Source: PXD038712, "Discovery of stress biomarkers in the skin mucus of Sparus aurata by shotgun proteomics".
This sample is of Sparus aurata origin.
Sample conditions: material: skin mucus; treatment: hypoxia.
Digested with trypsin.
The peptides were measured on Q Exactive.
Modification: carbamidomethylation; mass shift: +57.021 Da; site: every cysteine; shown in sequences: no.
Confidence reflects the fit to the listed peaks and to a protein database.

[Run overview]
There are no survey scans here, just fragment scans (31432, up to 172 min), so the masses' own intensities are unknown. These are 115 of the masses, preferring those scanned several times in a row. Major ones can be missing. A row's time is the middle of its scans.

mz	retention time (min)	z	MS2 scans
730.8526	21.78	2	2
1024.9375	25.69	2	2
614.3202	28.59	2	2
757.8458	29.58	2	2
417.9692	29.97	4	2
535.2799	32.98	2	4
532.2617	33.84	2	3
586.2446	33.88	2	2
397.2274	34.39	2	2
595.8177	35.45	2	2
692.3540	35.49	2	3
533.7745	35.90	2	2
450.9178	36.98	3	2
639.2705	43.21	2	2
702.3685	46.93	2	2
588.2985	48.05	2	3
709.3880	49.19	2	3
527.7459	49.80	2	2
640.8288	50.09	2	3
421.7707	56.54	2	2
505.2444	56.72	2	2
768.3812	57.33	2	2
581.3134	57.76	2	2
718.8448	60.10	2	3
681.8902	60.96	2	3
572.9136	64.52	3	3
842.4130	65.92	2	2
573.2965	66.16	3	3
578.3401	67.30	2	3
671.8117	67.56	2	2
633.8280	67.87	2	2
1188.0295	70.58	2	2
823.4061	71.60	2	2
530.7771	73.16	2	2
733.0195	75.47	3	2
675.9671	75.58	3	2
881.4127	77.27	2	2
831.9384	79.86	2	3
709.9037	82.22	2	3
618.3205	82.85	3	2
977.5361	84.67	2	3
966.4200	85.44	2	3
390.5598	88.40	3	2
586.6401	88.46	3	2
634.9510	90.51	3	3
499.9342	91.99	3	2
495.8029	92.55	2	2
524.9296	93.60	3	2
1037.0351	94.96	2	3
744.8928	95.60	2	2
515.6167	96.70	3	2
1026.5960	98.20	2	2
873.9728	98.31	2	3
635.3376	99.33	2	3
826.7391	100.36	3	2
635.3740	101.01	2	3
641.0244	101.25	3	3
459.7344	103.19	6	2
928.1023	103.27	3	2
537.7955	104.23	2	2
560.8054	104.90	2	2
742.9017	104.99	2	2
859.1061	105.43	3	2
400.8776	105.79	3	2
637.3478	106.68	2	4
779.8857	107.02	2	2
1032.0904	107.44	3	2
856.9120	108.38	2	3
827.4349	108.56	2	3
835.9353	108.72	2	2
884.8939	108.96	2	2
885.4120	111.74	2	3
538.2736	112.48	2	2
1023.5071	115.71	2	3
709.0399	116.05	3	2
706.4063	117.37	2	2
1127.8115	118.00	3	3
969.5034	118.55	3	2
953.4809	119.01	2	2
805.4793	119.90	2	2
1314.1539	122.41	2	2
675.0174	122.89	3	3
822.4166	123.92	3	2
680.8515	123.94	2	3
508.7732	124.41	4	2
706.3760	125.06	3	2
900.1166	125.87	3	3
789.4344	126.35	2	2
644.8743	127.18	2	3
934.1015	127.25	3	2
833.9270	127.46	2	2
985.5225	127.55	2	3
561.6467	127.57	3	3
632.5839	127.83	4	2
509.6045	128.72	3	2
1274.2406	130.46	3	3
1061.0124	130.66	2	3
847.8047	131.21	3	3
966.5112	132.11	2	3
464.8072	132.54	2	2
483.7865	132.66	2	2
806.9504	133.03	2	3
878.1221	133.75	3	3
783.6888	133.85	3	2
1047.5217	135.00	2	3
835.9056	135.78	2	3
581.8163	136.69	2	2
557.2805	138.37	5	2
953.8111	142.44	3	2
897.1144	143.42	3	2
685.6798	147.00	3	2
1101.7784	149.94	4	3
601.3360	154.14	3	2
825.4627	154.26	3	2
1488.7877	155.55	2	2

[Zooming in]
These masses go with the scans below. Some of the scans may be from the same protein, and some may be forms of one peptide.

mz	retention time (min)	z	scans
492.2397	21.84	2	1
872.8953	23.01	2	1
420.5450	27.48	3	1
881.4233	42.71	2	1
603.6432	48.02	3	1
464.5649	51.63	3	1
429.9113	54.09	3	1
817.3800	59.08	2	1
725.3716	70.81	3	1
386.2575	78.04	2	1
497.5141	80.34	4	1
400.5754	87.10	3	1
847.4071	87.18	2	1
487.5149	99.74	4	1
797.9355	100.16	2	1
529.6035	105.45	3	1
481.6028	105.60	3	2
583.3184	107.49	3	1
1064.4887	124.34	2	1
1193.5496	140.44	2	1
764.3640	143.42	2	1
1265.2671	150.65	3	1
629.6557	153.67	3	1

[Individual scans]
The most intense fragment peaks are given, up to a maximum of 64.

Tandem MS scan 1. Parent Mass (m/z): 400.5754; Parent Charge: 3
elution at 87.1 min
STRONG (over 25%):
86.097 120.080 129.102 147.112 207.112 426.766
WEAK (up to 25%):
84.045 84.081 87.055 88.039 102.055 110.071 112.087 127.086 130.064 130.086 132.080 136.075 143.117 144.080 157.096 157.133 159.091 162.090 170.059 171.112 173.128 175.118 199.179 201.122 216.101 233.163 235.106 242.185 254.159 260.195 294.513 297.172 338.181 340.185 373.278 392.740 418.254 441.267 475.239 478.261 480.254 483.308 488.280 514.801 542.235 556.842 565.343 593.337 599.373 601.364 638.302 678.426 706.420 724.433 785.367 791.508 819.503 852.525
Leading candidate: SFIPRPELLK (prob. 0.99)
Protein: Tripartite motif-containing protein 16-like (A0A671UNE3)
Assigned peaks: 147.112 y1; 260.195 y2; 373.278 y3; 599.373 y5; 852.525 y7; 426.766 y7 2+; 483.308 y8 2+; 556.842 y9 2+; 235.106 b2; 129.102 y1-H2O; 130.086 y1-NH3; 242.185 y2-H2O; 418.254 y7-NH3 2+; 207.112 a2; 254.159 PR internal; 340.185 PEL internal; 480.254 PRPE internal; 593.337 PRPEL internal; 706.420 PRPELL internal; 84.045 imm(E-H2O); 84.081 imm(K-NH3); 86.097 imm(L/I); 102.055 imm(E); 112.087 imm(R-NH3); 120.080 imm(F)

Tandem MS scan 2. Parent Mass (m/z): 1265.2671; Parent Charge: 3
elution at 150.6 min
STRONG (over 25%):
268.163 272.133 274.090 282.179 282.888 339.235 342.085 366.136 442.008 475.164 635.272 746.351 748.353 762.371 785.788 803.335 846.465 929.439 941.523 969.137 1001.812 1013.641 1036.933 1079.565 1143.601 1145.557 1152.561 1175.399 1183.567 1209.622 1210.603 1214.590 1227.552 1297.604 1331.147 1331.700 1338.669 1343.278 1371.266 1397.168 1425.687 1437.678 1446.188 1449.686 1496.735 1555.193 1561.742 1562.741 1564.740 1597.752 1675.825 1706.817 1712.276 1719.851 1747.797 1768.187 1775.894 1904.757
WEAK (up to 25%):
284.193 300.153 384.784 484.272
Leading candidate: VSLADDSDVTEEDIESELAVIHSQMAYIMQLQGR isolated at M+1 (prob. 0.90)
Protein: Signal recognition particle subunit SRP72 (SRP72, A0A671UWD8)
Assigned peaks: 1079.565 y9; 1210.603 y10; 1338.669 y11; 1425.687 y12; 1562.741 y13; 1675.825 y14; 1152.561 y20 2+; 1331.147 y23 2+; 1446.188 y25 2+; 803.335 b8; 1437.678 y25-NH3 2+; 282.179 b3-H2O; 284.193 LAV internal; 300.153 LAD internal; 475.164 TEED internal

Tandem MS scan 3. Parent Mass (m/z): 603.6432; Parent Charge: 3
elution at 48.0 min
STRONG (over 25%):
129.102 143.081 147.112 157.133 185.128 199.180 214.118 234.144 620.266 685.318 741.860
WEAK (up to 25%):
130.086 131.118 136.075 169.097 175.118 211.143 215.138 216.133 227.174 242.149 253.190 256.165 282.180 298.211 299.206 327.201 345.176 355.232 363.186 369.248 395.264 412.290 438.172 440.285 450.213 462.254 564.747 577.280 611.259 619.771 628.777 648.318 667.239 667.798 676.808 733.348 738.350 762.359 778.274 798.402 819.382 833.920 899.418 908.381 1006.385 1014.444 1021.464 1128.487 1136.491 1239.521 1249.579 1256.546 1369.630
Leading candidate: AAALLLQNDHNADVESK (prob. 0.99)
Protein: Ankyrin 3 (ANK3, A0A671XW42)
Assigned peaks: 147.112 y1; 234.144 y2; 363.186 y3; 462.254 y4; 577.280 y5; 648.318 y6; 762.359 y7; 899.418 y8; 450.213 y8 2+; 1014.444 y9; 1128.487 y10; 564.747 y10 2+; 1256.546 y11; 628.777 y11 2+; 1369.630 y12; 685.318 y12 2+; 741.860 y13 2+; 798.402 y14 2+; 833.920 y15 2+; 143.081 b2; 214.118 b3; 327.201 b4; 440.285 b5; 129.102 y1-H2O; 130.086 y1-NH3; 216.133 y2-H2O; 345.176 y3-H2O; 1239.521 y11-NH3; 619.771 y11-H2O 2+; 620.266 y11-NH3 2+; 676.808 y12-NH3 2+; 733.348 y13-NH3 2+; 299.206 a4; 412.290 a5; 157.133 AL-CO internal; 185.128 AL internal; 199.180 LL-CO internal; 227.174 LL internal; 242.149 LQ internal; 256.165 AAL internal; 298.211 ALL internal; 355.232 LLQ internal; 369.248 AALL internal; 438.172 DHNA internal

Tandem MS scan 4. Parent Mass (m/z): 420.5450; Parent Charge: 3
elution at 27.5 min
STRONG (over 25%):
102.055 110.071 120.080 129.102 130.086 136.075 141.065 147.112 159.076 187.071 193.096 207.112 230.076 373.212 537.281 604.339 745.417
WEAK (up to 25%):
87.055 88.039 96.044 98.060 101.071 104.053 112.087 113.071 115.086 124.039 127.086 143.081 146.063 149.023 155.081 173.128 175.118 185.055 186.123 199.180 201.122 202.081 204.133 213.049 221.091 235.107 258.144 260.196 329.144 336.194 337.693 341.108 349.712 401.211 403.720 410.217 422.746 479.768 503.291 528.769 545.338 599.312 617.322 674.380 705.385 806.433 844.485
Leading candidate: GEDNVAERLEK (prob. 0.99)
Protein: ATP-binding cassette sub-family F member 1 (ABCF1, A0A671U290)
Assigned peaks: 147.112 y1; 545.338 y4; 674.380 y5; 337.693 y5 2+; 745.417 y6; 373.212 y6 2+; 844.485 y7; 422.746 y7 2+; 479.768 y8 2+; 537.281 y9 2+; 187.071 b2; 129.102 y1-H2O; 130.086 y1-NH3; 258.144 y2-H2O; 528.769 y9-NH3 2+; 159.076 a2; 329.144 DNV internal; 87.055 imm(N); 88.039 imm(D); 102.055 imm(E); 112.087 imm(R-NH3)

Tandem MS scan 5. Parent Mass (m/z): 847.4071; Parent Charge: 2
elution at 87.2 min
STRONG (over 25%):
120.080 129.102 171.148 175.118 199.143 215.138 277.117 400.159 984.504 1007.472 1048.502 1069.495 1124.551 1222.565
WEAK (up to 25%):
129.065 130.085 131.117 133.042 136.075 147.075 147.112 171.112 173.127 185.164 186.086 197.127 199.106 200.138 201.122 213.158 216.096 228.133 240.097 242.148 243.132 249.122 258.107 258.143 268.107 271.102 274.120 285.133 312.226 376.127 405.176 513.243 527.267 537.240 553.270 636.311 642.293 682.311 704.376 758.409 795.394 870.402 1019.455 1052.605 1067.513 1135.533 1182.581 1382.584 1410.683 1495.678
Leading candidate: VVLCSQPDLESGFSR (prob. 0.90)
Protein: Cleavage and polyadenylation specificity factor subunit 2 (CPSF2, A0A671TW40)
Assigned peaks: 175.118 y1; 553.270 y5; 682.311 y6; 795.394 y7; 1007.472 y9; 1135.533 y10; 1222.565 y11; 1382.584 y12; 1495.678 y13; 199.143 b2; 312.226 b3; 171.148 a2; 376.127 CSQ internal; 120.080 imm(F); 133.042 imm(C(cam))

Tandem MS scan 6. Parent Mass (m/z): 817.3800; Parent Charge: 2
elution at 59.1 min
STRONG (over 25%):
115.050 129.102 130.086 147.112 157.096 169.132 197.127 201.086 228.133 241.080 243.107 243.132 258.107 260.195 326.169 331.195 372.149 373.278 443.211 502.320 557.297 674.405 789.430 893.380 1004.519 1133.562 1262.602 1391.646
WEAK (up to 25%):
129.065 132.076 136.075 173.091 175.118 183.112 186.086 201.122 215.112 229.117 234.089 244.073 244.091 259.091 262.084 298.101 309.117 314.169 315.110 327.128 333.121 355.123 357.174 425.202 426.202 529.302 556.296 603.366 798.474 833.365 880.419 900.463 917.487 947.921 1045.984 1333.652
Leading candidate: GGQEEESQDATELLK (prob. 0.99)
Protein: ATP-binding cassette sub-family F member 1 (ABCF1, A0A671U290)
Assigned peaks: 147.112 y1; 260.195 y2; 373.278 y3; 502.320 y4; 603.366 y5; 674.405 y6; 789.430 y7; 917.487 y8; 1004.519 y9; 1133.562 y10; 1262.602 y11; 1391.646 y12; 115.050 b2; 243.107 b3; 372.149 b4; 129.102 y1-H2O; 130.086 y1-NH3; 900.463 y8-NH3; 355.123 b4-NH3; 215.112 a3

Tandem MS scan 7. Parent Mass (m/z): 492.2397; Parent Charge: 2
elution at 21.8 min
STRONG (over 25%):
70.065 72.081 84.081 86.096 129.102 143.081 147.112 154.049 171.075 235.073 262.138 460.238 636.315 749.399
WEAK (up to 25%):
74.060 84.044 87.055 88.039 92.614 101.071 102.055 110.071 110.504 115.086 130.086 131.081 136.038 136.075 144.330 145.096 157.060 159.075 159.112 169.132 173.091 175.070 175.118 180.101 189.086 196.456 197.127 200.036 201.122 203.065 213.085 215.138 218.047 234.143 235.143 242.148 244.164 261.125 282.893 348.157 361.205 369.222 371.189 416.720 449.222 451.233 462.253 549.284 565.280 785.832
Leading candidate: SM(ox)LSSTVDK (prob. 0.99)
Protein: MAP/microtubule affinity-regulating kinase 3 (MARK2, A0A671TNB3)
Assigned peaks: 147.112 y1; 262.138 y2; 361.205 y3; 462.253 y4; 549.284 y5; 636.315 y6; 749.399 y7; 235.073 b2; 348.157 b3; 129.102 y1-H2O; 130.086 y1-NH3; 171.075 b2-CH4SO; 371.189 b4-CH4SO; 460.238 parent-CH4SO 2+; 72.081 imm(V); 74.060 imm(T); 84.081 imm(K-NH3); 86.096 imm(L/I); 88.039 imm(D)

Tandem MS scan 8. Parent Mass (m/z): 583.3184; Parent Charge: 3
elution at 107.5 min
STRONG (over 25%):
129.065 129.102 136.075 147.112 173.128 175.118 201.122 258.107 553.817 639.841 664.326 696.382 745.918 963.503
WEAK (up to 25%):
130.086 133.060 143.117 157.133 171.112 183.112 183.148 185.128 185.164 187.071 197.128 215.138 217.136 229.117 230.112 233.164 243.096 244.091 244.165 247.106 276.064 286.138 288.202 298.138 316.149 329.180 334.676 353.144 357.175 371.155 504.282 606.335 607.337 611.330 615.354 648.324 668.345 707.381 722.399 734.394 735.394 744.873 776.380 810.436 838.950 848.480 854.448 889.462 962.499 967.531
Leading candidate: AGEVLGDVFEVSTIRR (prob. 0.99)
Protein: Zgc:152830 (zgc:152830, A0A671U9K6)
Assigned peaks: 175.118 y1; 504.282 y8 2+; 553.817 y9 2+; 611.330 y10 2+; 639.841 y11 2+; 696.382 y12 2+; 745.918 y13 2+; 810.436 y14 2+; 838.950 y15 2+; 129.065 b2; 258.107 b3; 357.175 b4; 615.354 y5-NH3; 230.112 a3; 329.180 a4; 286.138 GEV internal
Probably mixed in: SIDLQNFGLR (2+), giving 201.122 b2; 288.202 y2; 316.149 b3; 606.335 y5; 734.394 y6; 962.499 y8

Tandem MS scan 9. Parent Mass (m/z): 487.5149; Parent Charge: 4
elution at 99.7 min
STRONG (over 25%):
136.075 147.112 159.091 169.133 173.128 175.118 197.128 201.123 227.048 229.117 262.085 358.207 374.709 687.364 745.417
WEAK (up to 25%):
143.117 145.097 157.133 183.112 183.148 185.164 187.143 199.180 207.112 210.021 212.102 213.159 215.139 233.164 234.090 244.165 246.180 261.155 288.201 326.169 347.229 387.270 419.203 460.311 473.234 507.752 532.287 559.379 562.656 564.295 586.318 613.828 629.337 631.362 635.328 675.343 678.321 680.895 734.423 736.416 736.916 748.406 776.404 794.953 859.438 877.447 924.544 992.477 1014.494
Leading candidate: TCPVEVSHLDHLVLTVK (prob. 0.99)
Protein: Glyoxalase domain-containing protein 5 (GLOD5, A0A671W9D7)
Assigned peaks: 147.112 y1; 246.180 y2; 347.229 y3; 460.311 y4; 559.379 y5; 924.544 y8; 631.362 y11 2+; 680.895 y12 2+; 745.417 y13 2+; 794.953 y14 2+; 562.656 y15 3+; 262.085 b2; 736.416 y13-H2O 2+; 234.090 a2; 326.169 PVE internal; 736.916 y13-H2O 2+ 13C

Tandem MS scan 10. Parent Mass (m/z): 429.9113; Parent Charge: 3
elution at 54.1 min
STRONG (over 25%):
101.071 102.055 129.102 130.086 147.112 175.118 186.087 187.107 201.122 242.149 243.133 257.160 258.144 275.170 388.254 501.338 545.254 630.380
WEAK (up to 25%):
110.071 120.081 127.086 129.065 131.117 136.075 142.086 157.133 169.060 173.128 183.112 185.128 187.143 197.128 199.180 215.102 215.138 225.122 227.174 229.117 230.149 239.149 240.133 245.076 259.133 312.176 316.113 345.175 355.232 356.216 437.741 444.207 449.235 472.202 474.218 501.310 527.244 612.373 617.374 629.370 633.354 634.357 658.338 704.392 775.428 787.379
Leading candidate: TKDEALELIQK (prob. 0.99)
Protein: Peptidyl-prolyl cis-trans isomerase (PIN1, A0A671U947)
Assigned peaks: 147.112 y1; 275.170 y2; 388.254 y3; 501.338 y4; 630.380 y5; 230.149 b2; 345.175 b3; 474.218 b4; 545.254 b5; 658.338 b6; 787.379 b7; 129.102 y1-H2O; 130.086 y1-NH3; 257.160 y2-H2O; 258.144 y2-NH3; 612.373 y5-H2O; 527.244 b5-H2O; 316.113 DEA internal; 355.232 LIQ internal; 356.216 LEL internal; 444.207 KDEA internal; 101.071 imm(Q); 102.055 imm(E)

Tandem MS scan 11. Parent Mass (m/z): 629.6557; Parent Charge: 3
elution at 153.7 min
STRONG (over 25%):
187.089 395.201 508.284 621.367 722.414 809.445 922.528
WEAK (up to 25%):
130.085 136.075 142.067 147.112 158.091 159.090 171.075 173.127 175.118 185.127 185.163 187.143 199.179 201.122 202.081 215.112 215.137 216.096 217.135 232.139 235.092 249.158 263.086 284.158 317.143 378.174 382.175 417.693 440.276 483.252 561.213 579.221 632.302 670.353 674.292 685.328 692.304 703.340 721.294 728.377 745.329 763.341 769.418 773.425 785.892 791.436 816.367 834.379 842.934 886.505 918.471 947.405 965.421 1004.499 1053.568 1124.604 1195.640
Leading candidate: MMTSGAIAAMLSTILYGR (prob. 0.99)
Protein: Proteasome subunit beta (PSMB1, A0A671U3W2)
Assigned peaks: 175.118 y1; 232.139 y2; 395.201 y3; 508.284 y4; 621.367 y5; 722.414 y6; 809.445 y7; 922.528 y8; 1053.568 y9; 1124.604 y10; 1195.640 y11; 263.086 b2; 579.221 b6; 692.304 b7; 763.341 b8; 834.379 b9; 965.421 b10; 158.091 y1-NH3; 215.112 y2-NH3; 378.174 y3-NH3; 791.436 y7-H2O; 561.213 b6-H2O; 674.292 b7-H2O; 745.329 b8-H2O; 816.367 b9-H2O; 947.405 b10-H2O; 235.092 a2; 173.127 LS-CO internal; 185.127 AI internal; 187.143 TI-CO internal; 201.122 LS internal; 215.137 TI internal; 216.096 SGA internal; 317.143 TSGA internal; 136.075 imm(Y)

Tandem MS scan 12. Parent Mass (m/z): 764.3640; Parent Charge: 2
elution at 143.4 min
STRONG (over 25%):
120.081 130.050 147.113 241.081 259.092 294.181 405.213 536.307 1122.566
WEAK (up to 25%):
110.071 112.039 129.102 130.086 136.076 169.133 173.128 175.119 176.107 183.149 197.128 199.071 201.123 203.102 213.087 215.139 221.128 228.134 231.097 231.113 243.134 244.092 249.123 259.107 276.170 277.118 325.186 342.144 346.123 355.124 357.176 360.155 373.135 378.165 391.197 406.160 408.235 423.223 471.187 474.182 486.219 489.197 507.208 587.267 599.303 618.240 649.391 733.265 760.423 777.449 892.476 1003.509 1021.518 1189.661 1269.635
Leading candidate: (ac)-SEFTEDQILEFK (prob. 0.99)
Protein: EF-hand domain-containing protein (zgc:153867, A0A671X1Q3)
Assigned peaks: 147.113 y1; 294.181 y2; 423.223 y3; 536.307 y4; 649.391 y5; 777.449 y6; 892.476 y7; 1021.518 y8; 1122.566 y9; 1269.635 y10; 130.050 b1; 259.092 b2; 406.160 b3; 507.208 b4; 129.102 y1-H2O; 130.086 y1-NH3; 276.170 y2-H2O; 405.213 y3-H2O; 760.423 y6-NH3; 1003.509 y8-H2O; 241.081 b2-H2O; 489.197 b4-H2O; 618.240 b5-H2O; 733.265 b6-H2O; 231.097 a2; 378.165 a3; 215.139 LE-CO internal; 221.128 FT-CO internal; 231.113 FT-H2O internal; 243.134 LE internal; 244.092 DQ internal; 249.123 FT internal; 259.107 EF-H2O internal; 277.118 EF internal; 346.123 TED internal; 355.124 EDQ-H2O internal; 357.176 DQI internal; 373.135 EDQ internal; 474.182 TEDQ internal; 486.219 EDQI internal; 120.081 imm(F)

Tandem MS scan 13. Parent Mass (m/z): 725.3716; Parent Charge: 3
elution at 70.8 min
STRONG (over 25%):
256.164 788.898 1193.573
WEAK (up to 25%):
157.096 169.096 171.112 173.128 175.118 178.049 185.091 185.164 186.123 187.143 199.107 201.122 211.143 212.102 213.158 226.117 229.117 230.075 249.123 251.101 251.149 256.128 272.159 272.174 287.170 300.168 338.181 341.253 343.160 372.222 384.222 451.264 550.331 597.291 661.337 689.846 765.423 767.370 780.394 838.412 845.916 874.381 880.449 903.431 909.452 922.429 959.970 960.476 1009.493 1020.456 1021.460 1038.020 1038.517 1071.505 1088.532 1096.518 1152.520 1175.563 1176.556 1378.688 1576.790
Leading candidate: VGVIDNPTGKPSEDNTVLYR (prob. 0.99)
Protein: UDP-glucose ceramide glucosyltransferase-like 1 (UGGT2, A0A671W0D9)
Assigned peaks: 175.118 y1; 338.181 y2; 451.264 y3; 550.331 y4; 765.423 y6; 880.449 y7; 1009.493 y8; 1096.518 y9; 1193.573 y10; 597.291 y10 2+; 661.337 y11 2+; 1378.688 y12; 689.846 y12 2+; 1576.790 y14; 788.898 y14 2+; 845.916 y15 2+; 903.431 y16 2+; 959.970 y17 2+; 1038.020 y19 2+; 157.096 b2; 256.164 b3; 1175.563 y10-H2O; 1176.556 y10-NH3; 171.112 PT-CO internal; 173.128 TV-CO internal; 185.091 PS internal; 185.164 VI-CO internal; 186.123 GK internal; 199.107 PT internal; 201.122 TV internal; 212.102 NP internal; 213.158 VI internal; 229.117 ID internal; 230.075 DN internal; 256.128 PTG internal; 287.170 TGK internal; 343.160 IDN internal; 384.222 PTGK internal; 960.476 y17 2+ 13C; 1038.517 y19 2+ 13C

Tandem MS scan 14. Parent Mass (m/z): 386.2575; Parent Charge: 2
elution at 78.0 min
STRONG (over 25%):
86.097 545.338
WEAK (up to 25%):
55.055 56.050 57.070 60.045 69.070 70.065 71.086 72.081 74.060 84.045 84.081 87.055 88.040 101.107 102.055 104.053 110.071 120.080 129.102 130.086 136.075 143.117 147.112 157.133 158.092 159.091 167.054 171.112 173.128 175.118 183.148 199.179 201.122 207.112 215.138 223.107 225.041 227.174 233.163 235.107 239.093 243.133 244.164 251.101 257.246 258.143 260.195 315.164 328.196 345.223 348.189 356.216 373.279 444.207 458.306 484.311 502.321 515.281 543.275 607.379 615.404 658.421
Leading candidate: LLSLGLR (prob. 0.80); or LLSLIGR (prob. 0.15)
Protein: Carboxypeptidase (si:ch211-122f10.4, A0A671UEE7), if the peptide is right
Assigned peaks for the leading candidate: 175.118 y1; 345.223 y3; 458.306 y4; 545.338 y5; 658.421 y6; 227.174 b2; 484.311 b5; 158.092 y1-NH3; 328.196 y3-NH3; 199.179 a2; 143.117 LG-CO internal; 171.112 LG internal; 173.128 LS-CO internal; 201.122 LS internal; 258.143 SLG internal; 60.045 imm(S); 86.097 imm(L/I)
Probably mixed in: KADEVLEILK (3+), giving 147.112 y1; 260.195 y2; 315.164 b3; 373.279 y3; 444.207 b4; 502.321 y4; 543.275 b5; 615.404 y5

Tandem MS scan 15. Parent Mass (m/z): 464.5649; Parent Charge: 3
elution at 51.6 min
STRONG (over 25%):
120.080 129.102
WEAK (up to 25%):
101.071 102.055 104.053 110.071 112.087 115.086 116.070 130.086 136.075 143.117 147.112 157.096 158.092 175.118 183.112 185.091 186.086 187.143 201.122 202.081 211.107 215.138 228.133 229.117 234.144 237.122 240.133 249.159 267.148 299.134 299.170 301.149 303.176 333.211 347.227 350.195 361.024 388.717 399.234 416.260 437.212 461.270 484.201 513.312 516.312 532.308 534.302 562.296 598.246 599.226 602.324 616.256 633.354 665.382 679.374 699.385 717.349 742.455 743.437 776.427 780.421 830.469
Leading candidate: QKEDDPFANLSK (prob. 0.99)
Protein: ATP-binding cassette sub-family F member 1 (ABCF1, A0A671U290)
Assigned peaks: 147.112 y1; 234.144 y2; 347.227 y3; 461.270 y4; 532.308 y5; 679.374 y6; 776.427 y7; 388.717 y7 2+; 616.256 b5; 129.102 y1-H2O; 130.086 y1-NH3; 240.133 b2-NH3; 120.080 b2-H2O 2+; 185.091 b3-NH3 2+; 484.201 b4-NH3; 598.246 b5-H2O; 599.226 b5-NH3; 101.071 a1; 299.170 ANL internal; 102.055 imm(E)

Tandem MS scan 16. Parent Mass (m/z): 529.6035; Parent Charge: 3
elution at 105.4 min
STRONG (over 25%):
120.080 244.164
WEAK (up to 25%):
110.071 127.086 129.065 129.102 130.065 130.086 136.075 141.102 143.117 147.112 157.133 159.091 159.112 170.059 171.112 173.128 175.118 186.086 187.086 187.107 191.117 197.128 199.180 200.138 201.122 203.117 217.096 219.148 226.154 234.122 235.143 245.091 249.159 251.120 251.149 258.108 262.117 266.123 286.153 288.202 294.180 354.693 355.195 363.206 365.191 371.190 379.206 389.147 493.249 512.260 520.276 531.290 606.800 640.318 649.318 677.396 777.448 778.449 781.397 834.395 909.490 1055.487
Leading candidate: FNLHQLGQEFEPK (prob. 0.99)
Protein: Glyoxalase domain-containing protein 5 (GLOD5, A0A671W9D7)
Assigned peaks: 147.112 y1; 244.164 y2; 187.107 y3 2+; 520.276 y4; 649.318 y5; 834.395 y7; 606.800 y10 2+; 262.117 b2; 512.260 b4; 640.318 b5; 129.102 y1-H2O; 130.086 y1-NH3; 226.154 y2-H2O; 355.195 y3-H2O; 245.091 b2-NH3; 234.122 a2; 143.117 LG-CO internal; 171.112 LG internal; 186.086 GQ internal; 251.149 LH internal; 258.108 QE internal; 266.123 HQ internal; 365.191 NLH internal; 379.206 LHQ internal; 493.249 NLHQ internal; 110.071 imm(H); 120.080 imm(F)

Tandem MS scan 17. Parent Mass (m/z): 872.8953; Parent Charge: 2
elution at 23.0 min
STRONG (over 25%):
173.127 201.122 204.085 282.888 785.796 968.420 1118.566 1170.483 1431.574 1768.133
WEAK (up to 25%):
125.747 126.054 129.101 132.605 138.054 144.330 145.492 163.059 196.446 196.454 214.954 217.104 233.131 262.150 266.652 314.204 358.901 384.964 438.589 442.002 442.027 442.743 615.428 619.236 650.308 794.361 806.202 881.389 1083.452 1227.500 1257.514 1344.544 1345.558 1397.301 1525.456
Leading candidate: TVLSSSSDSSGSSATESR (prob. 0.99)
Protein: Uncharacterized LOC115589520 (si:cabz01007807.1, A0A671XLB8)
Assigned peaks: 262.150 y2; 650.308 y6; 794.361 y8; 881.389 y9; 968.420 y10; 1083.452 y11; 1170.483 y12; 1257.514 y13; 1344.544 y14; 1431.574 y15; 201.122 b2; 314.204 b3; 173.127 a2; 1345.558 y14 13C

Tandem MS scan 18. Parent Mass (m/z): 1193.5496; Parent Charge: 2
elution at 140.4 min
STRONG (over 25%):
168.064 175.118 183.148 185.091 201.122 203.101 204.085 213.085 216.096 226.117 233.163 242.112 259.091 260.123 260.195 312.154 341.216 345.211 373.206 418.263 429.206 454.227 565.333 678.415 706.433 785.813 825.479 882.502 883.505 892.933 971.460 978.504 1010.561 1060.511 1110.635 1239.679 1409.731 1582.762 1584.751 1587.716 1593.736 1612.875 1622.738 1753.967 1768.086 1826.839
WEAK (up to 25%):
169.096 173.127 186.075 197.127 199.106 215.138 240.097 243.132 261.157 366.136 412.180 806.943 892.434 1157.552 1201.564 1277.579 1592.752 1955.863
Leading candidate: AATNAEDENDDEVQGFLFGTLK isolated at M+2 (prob. 0.90)
Protein: UDP-glucose ceramide glucosyltransferase-like 1 (UGGT2, A0A671W0D9)
Assigned peaks: 260.195 y2; 418.263 y4; 565.333 y5; 678.415 y6; 825.479 y7; 882.502 y8; 1010.561 y9; 1582.762 y14; 1826.839 y16; 1955.863 y17; 429.206 b5; 226.117 b3-H2O; 412.180 b5-NH3; 883.505 y8 13C

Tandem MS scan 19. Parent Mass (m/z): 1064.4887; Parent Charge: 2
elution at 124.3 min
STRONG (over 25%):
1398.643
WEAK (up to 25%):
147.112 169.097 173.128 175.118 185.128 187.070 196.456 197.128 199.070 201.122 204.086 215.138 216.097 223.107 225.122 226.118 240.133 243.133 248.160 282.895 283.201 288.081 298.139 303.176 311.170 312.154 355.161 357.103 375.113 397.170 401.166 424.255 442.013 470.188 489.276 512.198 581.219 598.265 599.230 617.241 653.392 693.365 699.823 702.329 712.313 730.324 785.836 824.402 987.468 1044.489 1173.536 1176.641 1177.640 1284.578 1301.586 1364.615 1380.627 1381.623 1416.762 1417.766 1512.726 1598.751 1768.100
Leading candidate: ELGDDSLPQEGYMGFSVGAR (prob. 0.99)
Protein: Ankyrin 3 (ANK3, A0A671XW42)
Assigned peaks: 175.118 y1; 303.176 y3; 489.276 y5; 693.365 y7; 824.402 y8; 987.468 y9; 1044.489 y10; 1173.536 y11; 1301.586 y12; 1398.643 y13; 699.823 y13 2+; 1598.751 y15; 243.133 b2; 617.241 b6; 730.324 b7; 1380.627 y13-H2O; 1381.623 y13-NH3; 225.122 b2-H2O; 397.170 b4-H2O; 512.198 b5-H2O; 599.230 b6-H2O; 712.313 b7-H2O; 215.138 a2; 702.329 a7; 173.128 SL-CO internal; 187.070 EG internal; 201.122 SL internal; 226.118 PQ internal; 288.081 GDD internal; 355.161 PQE internal; 375.113 GDDS internal; 401.166 LGDD internal

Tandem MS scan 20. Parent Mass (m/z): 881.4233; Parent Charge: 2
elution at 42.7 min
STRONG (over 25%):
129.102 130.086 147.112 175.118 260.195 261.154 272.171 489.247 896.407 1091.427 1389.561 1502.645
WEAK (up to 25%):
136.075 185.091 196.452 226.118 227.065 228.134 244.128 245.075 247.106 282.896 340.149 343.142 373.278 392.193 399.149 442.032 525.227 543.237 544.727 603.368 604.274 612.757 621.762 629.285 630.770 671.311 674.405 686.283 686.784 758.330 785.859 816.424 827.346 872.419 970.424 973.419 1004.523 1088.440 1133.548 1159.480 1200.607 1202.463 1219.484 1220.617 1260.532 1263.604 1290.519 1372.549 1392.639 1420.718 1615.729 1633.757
Against scan 6, this peptide measures about 128.09 Da heavier. Recurring here: that scan's y1, y2, y3, y5, y6, y9 and y10.
Leading candidate: KGGQEEESQDATELLK (prob. 0.90)
Protein: ATP-binding cassette sub-family F member 1 (ABCF1, A0A671U290)
Assigned peaks: 147.112 y1; 260.195 y2; 373.278 y3; 603.368 y5; 674.405 y6; 1004.523 y9; 1133.548 y10; 1633.757 y15; 629.285 b6; 758.330 b7; 973.419 b9; 1088.440 b10; 544.727 b10 2+; 1159.480 b11; 1260.532 b12; 630.770 b12 2+; 1389.561 b13; 1502.645 b14; 1615.729 b15; 129.102 y1-H2O; 130.086 y1-NH3; 226.118 b3-NH3; 827.346 b8-H2O; 621.762 b12-H2O 2+; 1372.549 b13-NH3; 686.283 b13-H2O 2+; 686.784 b13-NH3 2+; 872.419 parent-H2O 2+

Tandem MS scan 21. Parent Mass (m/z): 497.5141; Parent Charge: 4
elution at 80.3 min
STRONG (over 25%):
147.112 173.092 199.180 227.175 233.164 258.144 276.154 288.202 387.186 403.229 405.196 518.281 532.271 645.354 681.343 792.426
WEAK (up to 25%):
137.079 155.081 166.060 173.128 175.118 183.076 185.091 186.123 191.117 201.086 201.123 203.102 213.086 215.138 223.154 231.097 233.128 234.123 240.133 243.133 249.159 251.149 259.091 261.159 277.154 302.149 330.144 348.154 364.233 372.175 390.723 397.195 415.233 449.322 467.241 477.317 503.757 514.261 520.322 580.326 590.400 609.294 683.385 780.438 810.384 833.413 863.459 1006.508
Leading candidate: IILHLKDDQTEYIEEK (prob. 0.99)
Protein: Heat shock protein 90, alpha (cytosolic), class B member 1 (HSP90AB1, A0A671UEE4)
Assigned peaks: 147.112 y1; 276.154 y2; 405.196 y3; 203.102 y3 2+; 518.281 y4; 681.343 y5; 810.384 y6; 227.175 b2; 477.317 b4; 590.400 b5; 258.144 y2-H2O; 387.186 y3-H2O; 580.326 b10-H2O 2+; 199.180 a2; 449.322 a4; 364.233 ILH internal; 372.175 IEE internal

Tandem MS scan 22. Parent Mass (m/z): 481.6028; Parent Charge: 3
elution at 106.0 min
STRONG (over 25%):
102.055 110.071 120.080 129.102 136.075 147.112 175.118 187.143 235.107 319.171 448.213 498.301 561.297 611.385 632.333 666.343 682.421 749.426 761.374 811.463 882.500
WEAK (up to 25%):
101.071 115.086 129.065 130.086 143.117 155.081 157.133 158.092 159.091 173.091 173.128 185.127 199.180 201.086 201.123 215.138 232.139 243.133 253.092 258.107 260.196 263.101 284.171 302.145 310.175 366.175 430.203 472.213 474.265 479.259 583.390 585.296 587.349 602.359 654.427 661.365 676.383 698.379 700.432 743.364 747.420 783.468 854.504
Leading candidate: RLVELAEALESGR (prob. 0.99)
Protein: Zgc:152830 (zgc:152830, A0A671U9K6)
Assigned peaks: 175.118 y1; 232.139 y2; 319.171 y3; 448.213 y4; 561.297 y5; 632.333 y6; 761.374 y7; 498.301 b4; 611.385 b5; 682.421 b6; 811.463 b7; 882.500 b8; 158.092 y1-NH3; 302.145 y3-NH3; 430.203 y4-H2O; 743.364 y7-H2O; 583.390 a5; 654.427 a6; 783.468 a7; 854.504 a8; 157.133 LA-CO internal; 173.091 AE-CO internal; 185.127 LA internal; 201.086 AE internal; 215.138 EL-CO internal; 243.133 EL internal; 102.055 imm(E)

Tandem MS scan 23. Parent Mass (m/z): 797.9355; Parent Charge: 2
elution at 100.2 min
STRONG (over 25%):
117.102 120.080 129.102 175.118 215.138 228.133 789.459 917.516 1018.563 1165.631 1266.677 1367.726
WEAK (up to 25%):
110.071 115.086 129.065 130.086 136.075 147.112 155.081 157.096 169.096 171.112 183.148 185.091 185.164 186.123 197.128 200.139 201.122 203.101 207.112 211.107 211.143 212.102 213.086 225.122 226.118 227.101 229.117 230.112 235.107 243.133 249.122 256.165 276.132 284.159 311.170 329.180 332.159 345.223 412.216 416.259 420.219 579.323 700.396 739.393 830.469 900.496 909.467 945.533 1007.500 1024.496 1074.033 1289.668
Leading candidate: VQTTFTQPLYAGLR (prob. 0.70); or VQTTFTQPLYAGIR (prob. 0.30)
Protein: Tripartite motif-containing protein 16-like (A0A671UNE3)
Assigned peaks for the leading candidate: 175.118 y1; 345.223 y3; 416.259 y4; 579.323 y5; 789.459 y7; 917.516 y8; 1018.563 y9; 1165.631 y10; 1266.677 y11; 1367.726 y12; 228.133 b2; 329.180 b3; 900.496 y8-NH3; 739.393 y13-H2O 2+; 211.107 b2-NH3; 311.170 b3-H2O; 412.216 b4-H2O; 200.139 a2; 129.065 AG internal; 171.112 GL internal; 183.148 PL-CO internal; 185.091 TT-H2O internal; 203.101 TT internal; 207.112 YA-CO internal; 211.143 PL internal; 212.102 QT-H2O internal; 226.118 QP internal; 230.112 QT internal; 235.107 YA internal; 249.122 TF internal; 120.080 imm(F); 136.075 imm(Y)

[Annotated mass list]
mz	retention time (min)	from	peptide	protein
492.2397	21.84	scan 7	SM(ox)LSSTVDK	MARK2
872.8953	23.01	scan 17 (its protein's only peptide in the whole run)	TVLSSSSDSSGSSATESR	Uncharacterized LOC115589520 (A0A671XLB8) (rests on one peptide)
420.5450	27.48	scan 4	GEDNVAERLEK	ABCF1
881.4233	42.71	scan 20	KGGQEEESQDATELLK	ABCF1
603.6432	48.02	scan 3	AAALLLQNDHNADVESK	ANK3
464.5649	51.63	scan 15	QKEDDPFANLSK	ABCF1
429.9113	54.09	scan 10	TKDEALELIQK	PIN1
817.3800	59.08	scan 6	GGQEEESQDATELLK	ABCF1
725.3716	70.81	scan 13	VGVIDNPTGKPSEDNTVLYR	UGGT2
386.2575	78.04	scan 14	LLSLGLR (uncertain)	si:ch211-122f10.4, if the peptide is right
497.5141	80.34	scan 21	IILHLKDDQTEYIEEK	HSP90AB1
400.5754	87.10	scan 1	SFIPRPELLK	Tripartite motif-containing protein 16-like (A0A671UNE3)
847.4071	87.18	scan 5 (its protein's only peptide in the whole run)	VVLCSQPDLESGFSR	CPSF2 (rests on one peptide)
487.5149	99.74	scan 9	TCPVEVSHLDHLVLTVK	GLOD5
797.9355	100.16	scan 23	VQTTFTQPLYAGLR (I or L uncertain)	Tripartite motif-containing protein 16-like (A0A671UNE3)
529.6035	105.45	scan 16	FNLHQLGQEFEPK	GLOD5
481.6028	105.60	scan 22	RLVELAEALESGR	Zgc:152830 (A0A671U9K6)
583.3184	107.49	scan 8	AGEVLGDVFEVSTIRR	Zgc:152830 (A0A671U9K6)
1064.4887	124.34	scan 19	ELGDDSLPQEGYMGFSVGAR	ANK3
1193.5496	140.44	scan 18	AATNAEDENDDEVQGFLFGTLK isolated at M+2	UGGT2
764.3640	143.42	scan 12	(ac)-SEFTEDQILEFK	EF-hand domain-containing protein (A0A671X1Q3)
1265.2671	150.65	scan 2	VSLADDSDVTEEDIESELAVIHSQMAYIMQLQGR isolated at M+1	SRP72
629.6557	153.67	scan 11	MMTSGAIAAMLSTILYGR	PSMB1

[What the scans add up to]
- Scans 1 and 23: 2 peptides of Tripartite motif-containing protein 16-like (A0A671UNE3). These scans cover residues 60-69 and 529-542 of its 557 residues.
- Scans 3 and 19: 2 peptides of Ankyrin 3 (ANK3, A0A671XW42). These scans cover residues 127-143 and 785-804 of its 1521 residues.
- Scans 4, 6, 15 and 20: 4 peptides of ATP-binding cassette sub-family F member 1 (ABCF1, A0A671U290). These scans cover residues 249-260, 409-419 and 594-609 of its 851 residues.
- Scans 8 and 22: 2 peptides of Zgc:152830 (zgc:152830, A0A671U9K6). These scans cover residues 165-177 and 412-427 of its 517 residues.
- Scans 9 and 16: 2 peptides of Glyoxalase domain-containing protein 5 (GLOD5, A0A671W9D7). These scans cover residues 34-50 and 84-96 of its 169 residues.
- Scans 13 and 18: 2 peptides of UDP-glucose ceramide glucosyltransferase-like 1 (UGGT2, A0A671W0D9). These scans cover residues 247-268 and 745-764 of its 1494 residues.